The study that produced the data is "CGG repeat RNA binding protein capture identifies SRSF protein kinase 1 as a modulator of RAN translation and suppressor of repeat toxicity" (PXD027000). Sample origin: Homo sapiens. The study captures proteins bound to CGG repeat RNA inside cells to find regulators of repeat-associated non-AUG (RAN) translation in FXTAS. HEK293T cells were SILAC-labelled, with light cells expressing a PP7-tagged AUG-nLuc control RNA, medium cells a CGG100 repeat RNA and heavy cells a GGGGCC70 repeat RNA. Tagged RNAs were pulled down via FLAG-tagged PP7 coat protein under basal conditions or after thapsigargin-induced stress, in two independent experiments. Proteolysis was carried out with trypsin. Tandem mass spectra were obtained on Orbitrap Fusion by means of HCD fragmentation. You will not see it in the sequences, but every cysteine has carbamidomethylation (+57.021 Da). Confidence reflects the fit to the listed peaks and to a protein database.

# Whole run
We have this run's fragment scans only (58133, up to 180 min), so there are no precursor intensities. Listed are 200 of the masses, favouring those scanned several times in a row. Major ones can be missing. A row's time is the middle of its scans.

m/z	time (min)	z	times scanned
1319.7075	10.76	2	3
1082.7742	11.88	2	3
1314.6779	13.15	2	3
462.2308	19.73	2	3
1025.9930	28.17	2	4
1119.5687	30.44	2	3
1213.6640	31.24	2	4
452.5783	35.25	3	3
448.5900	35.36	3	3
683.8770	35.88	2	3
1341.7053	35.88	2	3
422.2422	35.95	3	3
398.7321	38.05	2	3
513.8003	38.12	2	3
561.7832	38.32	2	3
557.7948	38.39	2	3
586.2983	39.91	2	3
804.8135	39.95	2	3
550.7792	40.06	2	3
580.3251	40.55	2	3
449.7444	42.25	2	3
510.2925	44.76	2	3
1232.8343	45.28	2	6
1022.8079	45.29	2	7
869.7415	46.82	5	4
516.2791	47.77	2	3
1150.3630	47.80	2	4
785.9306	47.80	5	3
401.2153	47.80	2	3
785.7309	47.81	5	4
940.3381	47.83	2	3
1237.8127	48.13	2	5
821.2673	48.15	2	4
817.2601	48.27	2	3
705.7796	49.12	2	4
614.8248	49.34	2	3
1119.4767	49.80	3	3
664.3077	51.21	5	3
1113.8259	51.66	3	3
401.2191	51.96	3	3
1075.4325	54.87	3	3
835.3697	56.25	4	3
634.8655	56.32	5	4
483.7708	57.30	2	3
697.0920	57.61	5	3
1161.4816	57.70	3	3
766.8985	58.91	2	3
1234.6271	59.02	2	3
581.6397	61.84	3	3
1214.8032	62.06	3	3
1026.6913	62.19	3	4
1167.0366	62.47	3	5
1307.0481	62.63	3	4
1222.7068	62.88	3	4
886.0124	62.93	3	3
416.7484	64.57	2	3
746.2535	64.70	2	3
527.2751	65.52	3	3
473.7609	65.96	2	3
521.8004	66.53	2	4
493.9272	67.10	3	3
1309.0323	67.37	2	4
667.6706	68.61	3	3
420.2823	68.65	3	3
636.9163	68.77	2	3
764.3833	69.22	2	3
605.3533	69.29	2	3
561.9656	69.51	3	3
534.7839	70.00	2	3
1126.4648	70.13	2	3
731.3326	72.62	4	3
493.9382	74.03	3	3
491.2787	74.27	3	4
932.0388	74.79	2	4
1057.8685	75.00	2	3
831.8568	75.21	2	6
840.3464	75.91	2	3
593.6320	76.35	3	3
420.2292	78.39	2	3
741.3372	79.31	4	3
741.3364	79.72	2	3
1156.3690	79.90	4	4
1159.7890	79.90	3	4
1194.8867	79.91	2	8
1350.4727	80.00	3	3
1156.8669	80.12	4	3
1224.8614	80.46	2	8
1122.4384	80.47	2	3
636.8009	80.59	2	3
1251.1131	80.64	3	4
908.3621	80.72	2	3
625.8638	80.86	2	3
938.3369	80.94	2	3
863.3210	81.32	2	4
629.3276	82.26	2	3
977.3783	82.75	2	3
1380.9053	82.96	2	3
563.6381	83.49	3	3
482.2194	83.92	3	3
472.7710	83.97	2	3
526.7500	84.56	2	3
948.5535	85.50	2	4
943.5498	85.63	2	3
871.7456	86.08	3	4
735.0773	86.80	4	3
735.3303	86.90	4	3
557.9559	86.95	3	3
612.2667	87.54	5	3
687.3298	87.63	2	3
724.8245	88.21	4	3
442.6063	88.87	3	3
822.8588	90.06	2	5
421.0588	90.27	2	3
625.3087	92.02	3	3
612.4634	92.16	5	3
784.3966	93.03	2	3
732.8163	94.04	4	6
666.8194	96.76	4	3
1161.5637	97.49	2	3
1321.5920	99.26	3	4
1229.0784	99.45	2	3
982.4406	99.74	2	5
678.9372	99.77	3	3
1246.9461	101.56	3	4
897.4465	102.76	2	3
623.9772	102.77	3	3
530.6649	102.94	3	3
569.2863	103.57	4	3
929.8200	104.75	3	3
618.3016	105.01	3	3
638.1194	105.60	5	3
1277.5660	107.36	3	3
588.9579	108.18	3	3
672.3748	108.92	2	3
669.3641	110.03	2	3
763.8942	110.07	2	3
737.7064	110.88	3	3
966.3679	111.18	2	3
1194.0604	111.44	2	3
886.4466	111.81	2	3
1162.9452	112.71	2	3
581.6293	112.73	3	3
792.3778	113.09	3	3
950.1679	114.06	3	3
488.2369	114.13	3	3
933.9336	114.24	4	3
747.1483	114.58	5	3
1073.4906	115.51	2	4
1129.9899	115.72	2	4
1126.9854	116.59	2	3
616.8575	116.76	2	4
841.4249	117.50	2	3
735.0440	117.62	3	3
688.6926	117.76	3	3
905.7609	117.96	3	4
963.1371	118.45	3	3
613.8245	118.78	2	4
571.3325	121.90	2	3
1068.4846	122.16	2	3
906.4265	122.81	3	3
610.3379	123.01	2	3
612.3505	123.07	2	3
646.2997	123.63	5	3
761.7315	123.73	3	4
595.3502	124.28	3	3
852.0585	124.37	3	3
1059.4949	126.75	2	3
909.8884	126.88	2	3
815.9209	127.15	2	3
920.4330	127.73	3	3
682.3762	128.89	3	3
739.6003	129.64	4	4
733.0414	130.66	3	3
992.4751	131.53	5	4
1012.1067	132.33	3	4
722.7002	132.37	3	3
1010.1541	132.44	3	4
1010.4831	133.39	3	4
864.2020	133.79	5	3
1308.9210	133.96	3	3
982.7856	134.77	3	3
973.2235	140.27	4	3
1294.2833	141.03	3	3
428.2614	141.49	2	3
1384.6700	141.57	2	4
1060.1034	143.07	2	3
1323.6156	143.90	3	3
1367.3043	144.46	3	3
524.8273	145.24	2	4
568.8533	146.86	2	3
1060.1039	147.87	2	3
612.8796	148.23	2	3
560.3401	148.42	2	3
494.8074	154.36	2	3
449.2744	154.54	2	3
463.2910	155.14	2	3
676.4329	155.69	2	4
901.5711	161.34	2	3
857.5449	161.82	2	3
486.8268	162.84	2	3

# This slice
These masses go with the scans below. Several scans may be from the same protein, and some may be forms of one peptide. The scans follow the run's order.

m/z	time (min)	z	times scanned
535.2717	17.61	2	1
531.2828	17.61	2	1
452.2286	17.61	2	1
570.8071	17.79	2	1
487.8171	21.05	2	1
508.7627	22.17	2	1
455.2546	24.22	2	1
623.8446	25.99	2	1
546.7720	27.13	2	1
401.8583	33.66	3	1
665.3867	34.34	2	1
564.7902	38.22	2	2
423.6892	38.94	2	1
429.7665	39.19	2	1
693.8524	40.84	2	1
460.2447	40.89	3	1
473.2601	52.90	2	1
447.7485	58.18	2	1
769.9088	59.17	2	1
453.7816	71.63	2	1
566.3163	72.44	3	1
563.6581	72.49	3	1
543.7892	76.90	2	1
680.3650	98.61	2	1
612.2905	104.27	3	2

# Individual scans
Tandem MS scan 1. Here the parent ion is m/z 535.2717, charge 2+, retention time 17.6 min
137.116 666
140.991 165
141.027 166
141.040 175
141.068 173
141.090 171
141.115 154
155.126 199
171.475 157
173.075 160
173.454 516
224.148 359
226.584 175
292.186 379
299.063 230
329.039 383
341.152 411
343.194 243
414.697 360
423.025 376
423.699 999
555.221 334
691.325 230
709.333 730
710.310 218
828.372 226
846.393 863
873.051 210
Assigned peaks: 137.116 (y1-H2O); 155.126 (y1); 224.148 (b2); 292.186 (y2); 343.194 (b3-H2O); 414.697 (y7-H2O(2+)); 423.699 (y7(2+)); 691.325 (y6-H2O); 709.333 (y6); 846.393 (y7)
Peptide call: SK(+8)HSNSEHK(+8) 0.99

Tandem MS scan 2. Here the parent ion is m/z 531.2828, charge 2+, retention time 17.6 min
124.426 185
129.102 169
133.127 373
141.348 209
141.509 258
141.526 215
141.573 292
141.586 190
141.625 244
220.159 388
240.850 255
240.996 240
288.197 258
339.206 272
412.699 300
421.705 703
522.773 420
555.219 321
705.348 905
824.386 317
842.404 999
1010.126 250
Assigned peaks: 133.127 (y1-H2O); 220.159 (b2); 288.197 (y2); 339.206 (b3-H2O); 412.699 (y7-H2O(2+)); 421.705 (y7(2+)); 522.773 (precursor-NH3(2+)); 705.348 (y6); 824.386 (y7-H2O); 842.404 (y7)
Peptide call: SK(+4)HSNSEHK(+4) 0.70

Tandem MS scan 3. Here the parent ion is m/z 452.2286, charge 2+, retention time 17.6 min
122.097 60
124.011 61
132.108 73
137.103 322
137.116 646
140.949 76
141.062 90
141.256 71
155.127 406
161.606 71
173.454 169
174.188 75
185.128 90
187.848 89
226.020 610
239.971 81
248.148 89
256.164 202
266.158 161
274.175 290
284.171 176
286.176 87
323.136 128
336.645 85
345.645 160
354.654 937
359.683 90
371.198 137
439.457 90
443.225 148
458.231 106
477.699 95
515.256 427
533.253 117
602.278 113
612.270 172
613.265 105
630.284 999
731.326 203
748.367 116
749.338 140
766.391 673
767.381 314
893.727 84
Assigned peaks: 137.116 (y1-H2O); 155.127 (y1); 256.164 (b2-H2O); 266.158 (y2-H2O); 274.175 (b2); 284.171 (y2); 371.198 (y3); 443.225 (precursor-H2O(2+)); 458.231 (y4); 515.256 (y5); 533.253 (b5); 602.278 (b6-H2O); 612.270 (y6-H2O); 613.265 (y6-NH3); 630.284 (y6); 731.326 (b7-H2O); 748.367 (y7-H2O); 749.338 (b7); 766.391 (y7)
Peptide call: HK(+8)DGSSEK(+8) 0.99

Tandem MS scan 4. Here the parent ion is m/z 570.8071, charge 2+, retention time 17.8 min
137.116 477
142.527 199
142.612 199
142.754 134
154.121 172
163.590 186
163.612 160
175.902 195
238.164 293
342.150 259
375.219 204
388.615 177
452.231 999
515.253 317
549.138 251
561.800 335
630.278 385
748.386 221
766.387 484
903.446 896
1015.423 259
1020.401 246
Relative to scan 3, this peptide measures about 237.16 Da heavier. The peaks in common include scan 3's y5, y6 and y7.
Assigned peaks: 137.116 (y1-H2O); 238.164 (b2); 375.219 (b3); 452.231 (y8(2+)); 515.253 (y5); 561.800 (precursor-H2O(2+)); 630.278 (y6); 748.386 (y7-H2O); 766.387 (y7); 903.446 (y8)
Peptide call: TK(+8)HK(+8)DGSSEK(+8) 0.85

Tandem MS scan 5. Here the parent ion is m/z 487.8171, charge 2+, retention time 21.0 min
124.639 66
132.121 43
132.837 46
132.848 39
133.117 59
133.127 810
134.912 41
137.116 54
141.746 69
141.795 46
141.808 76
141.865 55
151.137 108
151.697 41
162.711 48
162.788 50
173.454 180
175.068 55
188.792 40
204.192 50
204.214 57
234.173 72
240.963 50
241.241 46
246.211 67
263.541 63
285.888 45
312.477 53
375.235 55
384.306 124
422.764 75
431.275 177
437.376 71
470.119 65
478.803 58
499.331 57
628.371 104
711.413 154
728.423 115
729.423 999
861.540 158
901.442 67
Assigned peaks: 133.127 (y1-H2O); 151.137 (y1); 234.173 (internal K(+4)T); 246.211 (b2); 384.306 (y3); 422.764 (y7-NH3(2+)); 431.275 (y7(2+)); 499.331 (y4); 628.371 (y5); 711.413 (y6-H2O); 729.423 (y6); 861.540 (y7)
Peptide call: IK(+4)TEDTK(+4)K(+4) 0.99

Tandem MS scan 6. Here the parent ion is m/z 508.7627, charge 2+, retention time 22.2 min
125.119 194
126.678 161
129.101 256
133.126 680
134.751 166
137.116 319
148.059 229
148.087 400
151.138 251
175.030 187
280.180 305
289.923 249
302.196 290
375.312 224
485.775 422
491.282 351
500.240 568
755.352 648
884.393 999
Assigned peaks: 133.126 (y1-H2O); 151.138 (y1); 280.180 (y2); 500.240 (precursor-NH3(2+)); 755.352 (y6); 884.393 (y7)
Peptide call: K(+4)EMTNEEK(+4) 0.99

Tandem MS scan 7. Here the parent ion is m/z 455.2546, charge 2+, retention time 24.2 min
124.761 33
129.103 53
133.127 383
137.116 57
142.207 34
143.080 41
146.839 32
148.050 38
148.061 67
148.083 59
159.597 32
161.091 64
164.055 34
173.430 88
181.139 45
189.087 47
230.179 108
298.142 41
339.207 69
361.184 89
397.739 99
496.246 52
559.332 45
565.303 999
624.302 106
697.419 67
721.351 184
Assigned peaks: 181.139 (y1); 230.179 (internal PK(+4)); 339.207 (y3); 397.739 (y7(2+)); 565.303 (y5); 697.419 (y6)
Peptide call: DPK(+4)PEASR(+6) 0.99

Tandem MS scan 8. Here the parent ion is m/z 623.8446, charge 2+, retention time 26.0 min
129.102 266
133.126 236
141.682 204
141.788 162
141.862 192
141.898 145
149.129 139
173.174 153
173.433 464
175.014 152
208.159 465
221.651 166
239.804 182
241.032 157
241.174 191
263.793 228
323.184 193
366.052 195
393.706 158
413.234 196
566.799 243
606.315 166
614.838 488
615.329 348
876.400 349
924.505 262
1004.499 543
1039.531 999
Assigned peaks: 133.126 (y1-H2O); 208.159 (y2); 323.184 (y3); 614.838 (precursor-H2O(2+)); 615.329 (precursor-NH3(2+)); 924.505 (b7); 1039.531 (b8)
Peptide call: R(+6)K(+4)LEEEEDGK(+4) 0.30

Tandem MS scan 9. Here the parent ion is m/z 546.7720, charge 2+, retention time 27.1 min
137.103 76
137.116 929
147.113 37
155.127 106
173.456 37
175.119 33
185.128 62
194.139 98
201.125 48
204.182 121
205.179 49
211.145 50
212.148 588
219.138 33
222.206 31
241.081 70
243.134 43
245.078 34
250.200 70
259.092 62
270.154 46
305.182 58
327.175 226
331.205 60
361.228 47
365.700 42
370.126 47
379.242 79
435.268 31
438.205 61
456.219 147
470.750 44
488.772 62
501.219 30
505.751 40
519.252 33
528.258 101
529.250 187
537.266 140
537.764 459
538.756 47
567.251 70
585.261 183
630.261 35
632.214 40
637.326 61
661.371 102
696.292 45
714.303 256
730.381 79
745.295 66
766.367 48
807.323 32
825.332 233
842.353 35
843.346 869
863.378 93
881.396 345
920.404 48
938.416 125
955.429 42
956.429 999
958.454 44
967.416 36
Assigned peaks: 137.116 (y1-H2O); 155.127 (y1); 194.139 (y2-H2O); 212.148 (y2); 222.206 (a2); 241.081 (internal EE-H2O); 243.134 (internal LE); 245.078 (internal ED); 250.200 (b2); 259.092 (internal EE); 327.175 (y3); 361.228 (b3-H2O); 379.242 (b3); 438.205 (y4-H2O); 456.219 (y4); 501.219 (internal LEEE); 537.764 (precursor-H2O(2+)); 567.251 (y5-H2O); 585.261 (y5); 637.326 (b5); 696.292 (y6-H2O); 714.303 (y6); 766.367 (b6); 825.332 (y7-H2O); 843.346 (y7); 863.378 (b7-H2O); 881.396 (b7); 920.404 (b8-H2O); 938.416 (b8); 956.429 (y8)
Peptide call: K(+8)LEEEEDGK(+8) 0.99

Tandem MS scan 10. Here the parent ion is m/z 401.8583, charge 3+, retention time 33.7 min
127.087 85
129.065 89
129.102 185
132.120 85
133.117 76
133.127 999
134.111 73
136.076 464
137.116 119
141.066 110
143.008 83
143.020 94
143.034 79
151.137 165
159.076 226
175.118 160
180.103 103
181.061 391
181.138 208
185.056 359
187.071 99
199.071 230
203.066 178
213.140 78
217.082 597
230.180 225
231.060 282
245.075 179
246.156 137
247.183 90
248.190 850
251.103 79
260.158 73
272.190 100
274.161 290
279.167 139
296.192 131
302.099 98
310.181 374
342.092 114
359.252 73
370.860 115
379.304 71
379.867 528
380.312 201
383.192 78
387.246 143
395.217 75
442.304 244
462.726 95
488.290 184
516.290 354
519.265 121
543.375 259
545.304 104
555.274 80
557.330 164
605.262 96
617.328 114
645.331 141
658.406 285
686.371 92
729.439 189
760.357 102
Assigned peaks: 133.127 (y1-H2O); 134.111 (y1-NH3); 136.076 (Y immonium); 151.137 (y1); 217.082 (a2); 230.180 (y2-H2O); 245.075 (b2); 248.190 (y2); 272.190 (y4(2+)); 302.099 (internal DDA); 342.092 (b3-H2O); 380.312 (y3); 543.375 (y4); 658.406 (y5); 729.439 (y6)
Peptide call: DEDDADYK(+4)PK(+4) 0.99

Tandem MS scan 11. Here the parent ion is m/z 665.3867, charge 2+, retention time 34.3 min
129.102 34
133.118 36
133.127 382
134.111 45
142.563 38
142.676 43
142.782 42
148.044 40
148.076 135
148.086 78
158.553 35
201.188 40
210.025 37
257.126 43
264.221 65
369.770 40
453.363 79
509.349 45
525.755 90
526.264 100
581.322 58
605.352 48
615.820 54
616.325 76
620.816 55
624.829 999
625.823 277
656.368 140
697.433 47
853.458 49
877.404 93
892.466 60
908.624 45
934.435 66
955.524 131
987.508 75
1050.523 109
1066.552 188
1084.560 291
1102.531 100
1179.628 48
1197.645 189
Assigned peaks: 133.127 (y1-H2O); 134.111 (y1-NH3); 264.221 (y2); 453.363 (y4); 581.322 (b10-H2O(2+)); 697.433 (y6); 877.404 (b7); 934.435 (b8); 955.524 (y8); 1066.552 (b9); 1084.560 (y9); 1179.628 (b10); 1197.645 (y10)
Peptide call: K(+4)LEEEEDGK(+4)LK(+4) 0.99

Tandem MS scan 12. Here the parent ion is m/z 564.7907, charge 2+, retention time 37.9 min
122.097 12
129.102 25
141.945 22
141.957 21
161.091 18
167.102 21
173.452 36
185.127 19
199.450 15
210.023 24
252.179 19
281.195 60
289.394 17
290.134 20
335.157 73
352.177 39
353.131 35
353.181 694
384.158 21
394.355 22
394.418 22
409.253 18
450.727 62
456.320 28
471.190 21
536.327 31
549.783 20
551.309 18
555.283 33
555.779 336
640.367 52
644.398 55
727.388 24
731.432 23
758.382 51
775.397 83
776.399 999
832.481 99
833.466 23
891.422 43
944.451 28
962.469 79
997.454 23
Assigned peaks: nothing assigned
Peptide call: unidentified

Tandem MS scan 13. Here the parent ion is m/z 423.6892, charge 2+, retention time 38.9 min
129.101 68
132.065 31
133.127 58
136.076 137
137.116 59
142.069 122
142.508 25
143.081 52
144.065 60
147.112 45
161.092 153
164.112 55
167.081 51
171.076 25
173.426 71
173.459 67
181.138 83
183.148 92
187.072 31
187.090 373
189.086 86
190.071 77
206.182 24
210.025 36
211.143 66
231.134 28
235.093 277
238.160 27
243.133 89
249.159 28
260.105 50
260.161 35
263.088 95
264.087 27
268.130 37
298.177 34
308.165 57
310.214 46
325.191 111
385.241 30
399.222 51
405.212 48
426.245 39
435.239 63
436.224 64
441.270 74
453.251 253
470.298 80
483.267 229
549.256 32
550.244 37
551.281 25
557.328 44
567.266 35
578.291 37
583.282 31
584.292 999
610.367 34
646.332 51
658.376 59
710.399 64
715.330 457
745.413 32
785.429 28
Assigned peaks: 164.112 (y1-NH3); 181.138 (y1); 235.093 (a2); 238.160 (y2); 260.105 (internal MQ); 263.088 (b2); 308.165 (y3-NH3); 325.191 (y3); 435.239 (y4-H2O); 436.224 (y4-NH3); 453.251 (y4); 567.266 (y5-NH3); 584.292 (y5); 715.330 (y6)
Peptide call: MMMQSGR(+6) 0.99

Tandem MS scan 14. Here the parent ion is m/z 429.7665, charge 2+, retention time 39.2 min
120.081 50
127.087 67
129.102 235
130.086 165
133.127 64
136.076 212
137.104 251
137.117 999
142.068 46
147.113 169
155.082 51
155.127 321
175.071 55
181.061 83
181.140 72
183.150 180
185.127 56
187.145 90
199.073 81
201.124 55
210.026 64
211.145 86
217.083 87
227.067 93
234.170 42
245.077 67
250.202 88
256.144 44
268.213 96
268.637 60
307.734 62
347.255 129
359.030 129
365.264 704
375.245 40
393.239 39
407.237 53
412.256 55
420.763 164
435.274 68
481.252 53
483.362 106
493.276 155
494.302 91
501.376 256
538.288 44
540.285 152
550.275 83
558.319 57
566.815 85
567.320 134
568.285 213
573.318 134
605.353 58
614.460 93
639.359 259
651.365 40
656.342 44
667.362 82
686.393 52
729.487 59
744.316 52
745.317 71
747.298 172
Assigned peaks: 137.117 (y1-H2O); 155.127 (y1); 217.083 (a2); 227.067 (b2-H2O); 245.077 (b2); 250.202 (y2-H2O); 268.213 (y2); 307.734 (y5(2+)); 347.255 (y3-H2O); 365.264 (y3); 420.763 (precursor-H2O(2+)); 483.362 (y4-H2O); 501.376 (y4); 573.318 (b5-H2O); 614.460 (y5); 686.393 (b6-H2O); 729.487 (y6)
Peptide call: EDIK(+8)PLK(+8) 0.99

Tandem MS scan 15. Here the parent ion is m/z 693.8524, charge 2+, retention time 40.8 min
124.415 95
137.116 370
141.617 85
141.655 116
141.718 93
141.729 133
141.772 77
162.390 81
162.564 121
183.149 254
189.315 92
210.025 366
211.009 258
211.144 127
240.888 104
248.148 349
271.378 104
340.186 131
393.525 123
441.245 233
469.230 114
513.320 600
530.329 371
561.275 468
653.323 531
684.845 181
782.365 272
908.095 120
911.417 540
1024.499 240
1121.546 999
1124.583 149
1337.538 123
Assigned peaks: 183.149 (internal PL-CO); 211.144 (internal PL); 248.148 (b2-H2O); 340.186 (internal PLE); 441.245 (y4); 469.230 (internal PLEE); 561.275 (y10(2+)); 653.323 (y6); 684.845 (precursor-H2O(2+)); 782.365 (y7); 911.417 (y8); 1024.499 (y9); 1121.546 (y10)
Peptide call: EK(+8)PLEEPDAQGR(+10) 0.99

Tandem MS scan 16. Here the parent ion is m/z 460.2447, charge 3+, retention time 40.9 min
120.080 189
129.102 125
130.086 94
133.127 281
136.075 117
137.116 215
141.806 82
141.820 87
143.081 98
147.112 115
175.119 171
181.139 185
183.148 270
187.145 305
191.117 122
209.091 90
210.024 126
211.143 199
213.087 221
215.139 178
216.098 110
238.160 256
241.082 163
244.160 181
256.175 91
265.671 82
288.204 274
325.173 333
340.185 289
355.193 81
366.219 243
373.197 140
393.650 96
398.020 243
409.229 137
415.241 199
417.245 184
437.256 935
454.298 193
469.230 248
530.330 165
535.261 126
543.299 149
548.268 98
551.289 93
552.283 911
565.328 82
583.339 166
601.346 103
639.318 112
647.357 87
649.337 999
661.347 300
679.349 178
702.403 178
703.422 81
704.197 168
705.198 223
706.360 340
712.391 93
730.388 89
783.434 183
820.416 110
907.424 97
Assigned peaks: 181.139 (y1); 238.160 (y2); 244.160 (b2-H2O); 325.173 (y6(2+)); 340.185 (internal PLE); 366.219 (y3); 437.256 (y4); 454.298 (b4-H2O); 469.230 (internal PLEE); 535.261 (y5-NH3); 552.283 (y5); 583.339 (b5-H2O); 601.346 (b5); 649.337 (y6); 712.391 (b6-H2O); 730.388 (b6); 907.424 (y8)
Peptide call: EK(+4)PLEEPDAQGR(+6) 0.99

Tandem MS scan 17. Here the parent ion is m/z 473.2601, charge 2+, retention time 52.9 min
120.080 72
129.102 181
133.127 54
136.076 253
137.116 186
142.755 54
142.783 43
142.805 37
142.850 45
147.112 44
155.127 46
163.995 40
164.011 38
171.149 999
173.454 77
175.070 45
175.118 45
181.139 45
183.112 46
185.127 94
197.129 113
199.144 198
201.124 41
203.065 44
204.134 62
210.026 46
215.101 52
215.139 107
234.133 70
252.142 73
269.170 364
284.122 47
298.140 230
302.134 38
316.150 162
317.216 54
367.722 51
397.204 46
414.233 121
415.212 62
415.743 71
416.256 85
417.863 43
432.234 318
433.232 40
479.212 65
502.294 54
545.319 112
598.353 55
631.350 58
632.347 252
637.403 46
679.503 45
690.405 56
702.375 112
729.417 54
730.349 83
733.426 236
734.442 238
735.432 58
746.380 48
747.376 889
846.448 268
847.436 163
Assigned peaks: 136.076 (Y immonium); 137.116 (y1-H2O); 155.127 (y1); 171.149 (a2); 175.070 (internal DS-CO); 183.112 (internal SL-H2O); 199.144 (b2); 201.124 (internal SL); 203.065 (internal DS); 215.101 (internal VD); 252.142 (y2-NH3); 269.170 (y2); 284.122 (internal VDS-H2O); 298.140 (internal DSL-H2O); 302.134 (internal VDS); 316.150 (internal DSL); 415.212 (y3-NH3); 432.234 (y3); 479.212 (internal DSLY); 545.319 (y4); 632.347 (y5); 730.349 (y6-NH3); 747.376 (y6); 846.448 (y7)
Peptide call: VVDSLYNK(+8) 0.99

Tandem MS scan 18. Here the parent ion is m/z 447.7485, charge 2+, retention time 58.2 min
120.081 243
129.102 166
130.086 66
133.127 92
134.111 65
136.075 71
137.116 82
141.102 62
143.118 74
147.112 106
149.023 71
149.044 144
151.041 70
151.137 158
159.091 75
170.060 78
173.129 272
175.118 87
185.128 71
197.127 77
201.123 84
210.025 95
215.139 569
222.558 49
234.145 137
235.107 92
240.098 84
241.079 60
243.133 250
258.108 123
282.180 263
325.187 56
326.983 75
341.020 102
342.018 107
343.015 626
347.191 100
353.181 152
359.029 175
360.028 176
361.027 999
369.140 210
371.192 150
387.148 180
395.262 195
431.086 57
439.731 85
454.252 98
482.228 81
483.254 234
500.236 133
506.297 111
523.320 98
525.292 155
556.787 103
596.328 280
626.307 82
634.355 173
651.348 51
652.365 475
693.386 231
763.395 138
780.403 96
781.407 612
Assigned peaks: 133.127 (y1-H2O); 134.111 (y1-NH3); 151.137 (y1); 215.139 (a2); 243.133 (b2); 282.180 (y2); 353.181 (internal EQL-H2O); 371.192 (internal EQL); 395.262 (y3); 482.228 (b4-H2O); 500.236 (b4); 506.297 (y4-NH3); 523.320 (y4); 634.355 (y5-H2O); 652.365 (y5); 763.395 (y6-H2O); 781.407 (y6)
Peptide call: LEEQLMK(+4) 0.99

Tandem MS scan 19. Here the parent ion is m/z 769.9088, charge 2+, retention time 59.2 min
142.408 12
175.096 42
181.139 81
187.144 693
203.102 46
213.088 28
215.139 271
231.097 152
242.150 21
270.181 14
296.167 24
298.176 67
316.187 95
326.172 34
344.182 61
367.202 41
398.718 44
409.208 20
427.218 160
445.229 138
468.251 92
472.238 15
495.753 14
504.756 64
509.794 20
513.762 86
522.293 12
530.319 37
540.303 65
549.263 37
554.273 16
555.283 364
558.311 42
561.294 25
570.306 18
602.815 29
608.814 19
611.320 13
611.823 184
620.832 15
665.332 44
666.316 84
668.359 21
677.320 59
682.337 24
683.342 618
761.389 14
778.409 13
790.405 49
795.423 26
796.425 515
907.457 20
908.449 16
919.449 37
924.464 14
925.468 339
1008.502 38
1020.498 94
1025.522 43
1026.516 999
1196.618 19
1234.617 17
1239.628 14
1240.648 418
Assigned peaks: nothing assigned
Peptide call: unknown

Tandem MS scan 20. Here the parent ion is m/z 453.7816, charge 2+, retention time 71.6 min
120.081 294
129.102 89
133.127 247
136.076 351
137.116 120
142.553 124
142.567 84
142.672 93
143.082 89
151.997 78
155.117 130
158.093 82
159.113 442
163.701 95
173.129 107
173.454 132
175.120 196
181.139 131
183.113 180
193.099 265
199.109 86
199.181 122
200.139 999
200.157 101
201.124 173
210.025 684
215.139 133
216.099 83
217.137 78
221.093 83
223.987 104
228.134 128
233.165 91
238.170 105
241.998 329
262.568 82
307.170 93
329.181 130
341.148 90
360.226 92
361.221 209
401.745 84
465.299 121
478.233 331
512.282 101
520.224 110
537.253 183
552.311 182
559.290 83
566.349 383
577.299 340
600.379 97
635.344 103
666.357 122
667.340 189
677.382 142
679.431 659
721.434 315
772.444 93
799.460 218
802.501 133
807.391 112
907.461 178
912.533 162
Assigned peaks: 133.127 (y1-H2O); 200.139 (a2); 228.134 (b2); 238.170 (y2); 329.181 (internal ITN); 465.299 (y4); 566.349 (y5); 679.431 (y6)
Peptide call: NIITNLSK(+4) 0.70

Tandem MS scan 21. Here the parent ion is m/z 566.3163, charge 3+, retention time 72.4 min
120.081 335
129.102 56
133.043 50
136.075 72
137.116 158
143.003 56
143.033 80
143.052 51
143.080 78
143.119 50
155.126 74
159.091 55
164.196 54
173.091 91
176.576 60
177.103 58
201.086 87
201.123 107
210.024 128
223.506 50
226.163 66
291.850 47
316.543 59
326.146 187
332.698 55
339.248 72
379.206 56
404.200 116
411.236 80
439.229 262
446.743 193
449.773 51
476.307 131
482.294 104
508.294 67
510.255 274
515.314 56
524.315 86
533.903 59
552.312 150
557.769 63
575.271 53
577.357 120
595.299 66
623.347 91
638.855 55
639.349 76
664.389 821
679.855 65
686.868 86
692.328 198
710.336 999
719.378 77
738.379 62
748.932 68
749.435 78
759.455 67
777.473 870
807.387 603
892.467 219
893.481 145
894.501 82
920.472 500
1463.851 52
Assigned peaks: 137.116 (y1-H2O); 155.126 (y1); 173.091 (a2); 201.086 (b2); 201.123 (internal IS); 226.163 (y2); 326.146 (internal STH); 332.698 (y6(2+)); 339.248 (y3); 404.200 (b7(2+)); 439.229 (internal ISTH); 476.307 (y4); 510.255 (internal LR(+10)DD); 577.357 (y5); 595.299 (b5); 664.389 (y6); 679.855 (b12(2+)); 692.328 (b6-H2O); 710.336 (b6); 748.932 (y13(2+)); 749.435 (y13(2+) isotope); 759.455 (y7-H2O); 777.473 (y7); 807.387 (b7); 920.472 (b8)
Peptide call: AELR(+10)DDPIISTHLAK(+8) 0.99

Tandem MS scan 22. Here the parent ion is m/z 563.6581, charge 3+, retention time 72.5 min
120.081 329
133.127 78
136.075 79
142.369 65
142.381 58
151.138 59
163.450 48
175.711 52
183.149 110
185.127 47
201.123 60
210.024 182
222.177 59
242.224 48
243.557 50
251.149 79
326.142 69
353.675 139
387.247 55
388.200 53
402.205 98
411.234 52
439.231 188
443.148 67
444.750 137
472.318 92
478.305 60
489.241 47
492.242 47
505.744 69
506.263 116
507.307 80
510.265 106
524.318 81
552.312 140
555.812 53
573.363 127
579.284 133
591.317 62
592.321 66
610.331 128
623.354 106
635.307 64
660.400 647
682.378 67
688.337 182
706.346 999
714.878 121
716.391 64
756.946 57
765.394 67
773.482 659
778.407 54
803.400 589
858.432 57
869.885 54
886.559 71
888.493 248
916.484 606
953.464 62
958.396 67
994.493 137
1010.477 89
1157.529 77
Assigned peaks: 133.127 (y1-H2O); 151.138 (y1); 185.127 (internal LA); 201.123 (internal IS); 222.177 (y2); 251.149 (internal HL); 353.675 (b6(2+)); 387.247 (y7(2+)); 402.205 (b7(2+)); 439.231 (internal ISTH); 472.318 (y4); 506.263 (internal LR(+6)DD); 573.363 (y5); 591.317 (b5); 660.400 (y6); 688.337 (b6-H2O); 706.346 (b6); 773.482 (y7); 803.400 (b7); 886.559 (y8); 888.493 (a8); 916.484 (b8)
Peptide call: AELR(+6)DDPIISTHLAK(+4) 0.99

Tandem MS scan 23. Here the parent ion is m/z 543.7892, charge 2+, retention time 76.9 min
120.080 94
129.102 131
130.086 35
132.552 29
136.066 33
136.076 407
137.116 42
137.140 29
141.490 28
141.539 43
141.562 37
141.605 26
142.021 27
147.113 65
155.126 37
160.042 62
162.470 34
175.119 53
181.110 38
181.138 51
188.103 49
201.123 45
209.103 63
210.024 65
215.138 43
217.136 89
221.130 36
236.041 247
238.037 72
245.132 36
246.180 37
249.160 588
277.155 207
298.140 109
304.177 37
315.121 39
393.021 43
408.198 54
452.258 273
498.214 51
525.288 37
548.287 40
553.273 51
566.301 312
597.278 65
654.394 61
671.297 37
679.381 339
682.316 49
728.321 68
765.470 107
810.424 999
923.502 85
Assigned peaks: 136.076 (Y immonium); 181.138 (y1); 217.136 (internal IM-CO); 245.132 (internal IM); 249.160 (a2); 277.155 (b2); 408.198 (b3); 452.258 (y4); 548.287 (y5-H2O); 566.301 (y5); 679.381 (y6); 810.424 (y7); 923.502 (y8)
Peptide call: YIMLNPSSR(+6) 0.99

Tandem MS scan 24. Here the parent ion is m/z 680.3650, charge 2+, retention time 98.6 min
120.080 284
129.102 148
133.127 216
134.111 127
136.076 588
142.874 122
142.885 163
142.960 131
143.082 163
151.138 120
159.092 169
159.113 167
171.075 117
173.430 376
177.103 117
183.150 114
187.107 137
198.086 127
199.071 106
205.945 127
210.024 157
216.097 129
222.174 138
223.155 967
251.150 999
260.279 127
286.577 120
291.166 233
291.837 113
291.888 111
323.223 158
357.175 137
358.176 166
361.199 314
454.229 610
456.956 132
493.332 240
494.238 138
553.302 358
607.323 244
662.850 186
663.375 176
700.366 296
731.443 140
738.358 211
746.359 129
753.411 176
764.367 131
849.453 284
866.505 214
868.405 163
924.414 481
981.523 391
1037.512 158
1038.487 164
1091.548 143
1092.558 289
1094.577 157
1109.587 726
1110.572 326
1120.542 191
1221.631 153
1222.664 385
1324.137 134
Assigned peaks: 133.127 (y1-H2O); 134.111 (y1-NH3); 151.138 (y1); 222.174 (y2); 223.155 (a2); 251.150 (b2); 323.223 (y3); 357.175 (internal LQD); 361.199 (b3-H2O); 493.332 (y5); 494.238 (b4); 607.323 (b5); 738.358 (b6); 753.411 (y7); 849.453 (y8-NH3); 866.505 (y8); 924.414 (b8); 981.523 (y9); 1037.512 (b9); 1092.558 (y10-NH3); 1109.587 (y10); 1120.542 (b10-H2O); 1222.664 (y11)
Peptide call: HLQDLMEGLTAK(+4) 0.99

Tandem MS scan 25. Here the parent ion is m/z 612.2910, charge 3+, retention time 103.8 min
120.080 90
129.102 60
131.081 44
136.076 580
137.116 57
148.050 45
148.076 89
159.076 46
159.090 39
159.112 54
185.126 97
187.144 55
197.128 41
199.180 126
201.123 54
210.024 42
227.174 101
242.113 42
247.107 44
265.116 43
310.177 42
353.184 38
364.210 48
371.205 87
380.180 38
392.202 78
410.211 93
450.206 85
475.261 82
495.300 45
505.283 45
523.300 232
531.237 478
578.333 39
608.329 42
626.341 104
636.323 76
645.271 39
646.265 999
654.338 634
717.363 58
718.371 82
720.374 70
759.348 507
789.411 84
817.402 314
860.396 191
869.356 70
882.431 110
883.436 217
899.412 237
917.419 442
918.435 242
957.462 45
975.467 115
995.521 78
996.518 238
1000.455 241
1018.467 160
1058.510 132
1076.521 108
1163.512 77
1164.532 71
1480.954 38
Assigned peaks: 131.081 (internal GT-CO); 136.076 (Y immonium); 159.076 (internal GT); 159.090 (W immonium); 185.126 (y1); 247.107 (internal YT-H2O); 265.116 (internal YT); 371.205 (y2); 380.180 (y5(2+)); 392.202 (b4-H2O); 410.211 (b4); 450.206 (y7-H2O(2+)); 495.300 (a5); 505.283 (b5-H2O); 523.300 (b5); 531.237 (y3); 626.341 (a6); 636.323 (b6-H2O); 646.265 (y4); 654.338 (b6); 759.348 (y5); 789.411 (a7); 817.402 (b7); 860.396 (y6); 899.412 (y7-H2O); 917.419 (y7); 918.435 (b8); 957.462 (b9-H2O); 975.467 (b9); 1000.455 (y8-H2O); 1018.467 (y8); 1058.510 (b10-H2O); 1076.521 (b10); 1163.512 (y9-H2O)
Peptide call: K(+8)GTDIMYTGTLDCWR(+10) 0.99

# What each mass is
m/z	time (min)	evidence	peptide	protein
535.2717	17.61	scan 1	SK(+8)HSNSEHK(+8)	TOP1
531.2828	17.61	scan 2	SK(+4)HSNSEHK(+4) (uncertain)	TOP1, if the peptide is right
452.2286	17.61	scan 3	HK(+8)DGSSEK(+8)	TOP1
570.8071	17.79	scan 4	TK(+8)HK(+8)DGSSEK(+8)	TOP1
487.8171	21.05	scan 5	IK(+4)TEDTK(+4)K(+4)	TOP1
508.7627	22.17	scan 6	K(+4)EMTNEEK(+4)	TOP1
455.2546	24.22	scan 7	DPK(+4)PEASR(+6)	DIDO1
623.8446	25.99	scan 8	R(+6)K(+4)LEEEEDGK(+4) (only a guess)	TOP1, if the peptide is right
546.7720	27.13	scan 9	K(+8)LEEEEDGK(+8)	TOP1
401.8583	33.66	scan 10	DEDDADYK(+4)PK(+4)	TOP1
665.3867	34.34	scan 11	K(+4)LEEEEDGK(+4)LK(+4)	TOP1
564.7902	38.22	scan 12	unknown	-
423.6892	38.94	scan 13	MMMQSGR(+6)	SLC25A5 (or a close relative)
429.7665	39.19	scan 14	EDIK(+8)PLK(+8)	TOP1
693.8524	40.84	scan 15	EK(+8)PLEEPDAQGR(+10)	DIDO1
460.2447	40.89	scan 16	EK(+4)PLEEPDAQGR(+6)	DIDO1
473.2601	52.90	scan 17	VVDSLYNK(+8)	PSMD11
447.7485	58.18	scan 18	LEEQLMK(+4)	TOP1
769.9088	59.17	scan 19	unknown	-
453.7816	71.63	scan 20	NIITNLSK(+4) (uncertain)	TOP1, if the peptide is right
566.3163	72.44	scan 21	AELR(+10)DDPIISTHLAK(+8)	PSMD11
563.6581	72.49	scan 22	AELR(+6)DDPIISTHLAK(+4)	PSMD11
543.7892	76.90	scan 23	YIMLNPSSR(+6)	TOP1
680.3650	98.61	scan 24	HLQDLMEGLTAK(+4)	TOP1
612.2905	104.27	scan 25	K(+8)GTDIMYTGTLDCWR(+10)	SLC25A5

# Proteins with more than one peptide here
- Scans 1, 3, 4, 5, 6, 9, 10, 11, 14, 18, 23 and 24: 12 peptides of DNA topoisomerase 1 (TOP1, P11387). These scans cover residues 47-55, 67-76, 131-137, 141-150, 152-159, 164-174, 284-291, 426-434, 576-587 and 694-700 of its 765 residues. Scans 2, 8 and 20 may belong here too.
- Scans 7, 15 and 16: 2 peptides of Death-inducer obliterator 1 (DIDO1, Q9BTC0). These scans cover residues 2097-2108 and 2223-2230 of its 2240 residues.
- Scans 13 and 25: 2 peptides of ADP/ATP translocase 2 (SLC25A5, P05141). These scans cover residues 238-259 of its 298 residues. 1 of the peptides could also come from a close relative.
- Scans 17, 21 and 22: 2 peptides of 26S proteasome non-ATPase regulatory subunit 11 (PSMD11, O00231). These scans cover residues 311-325 and 410-417 of its 422 residues.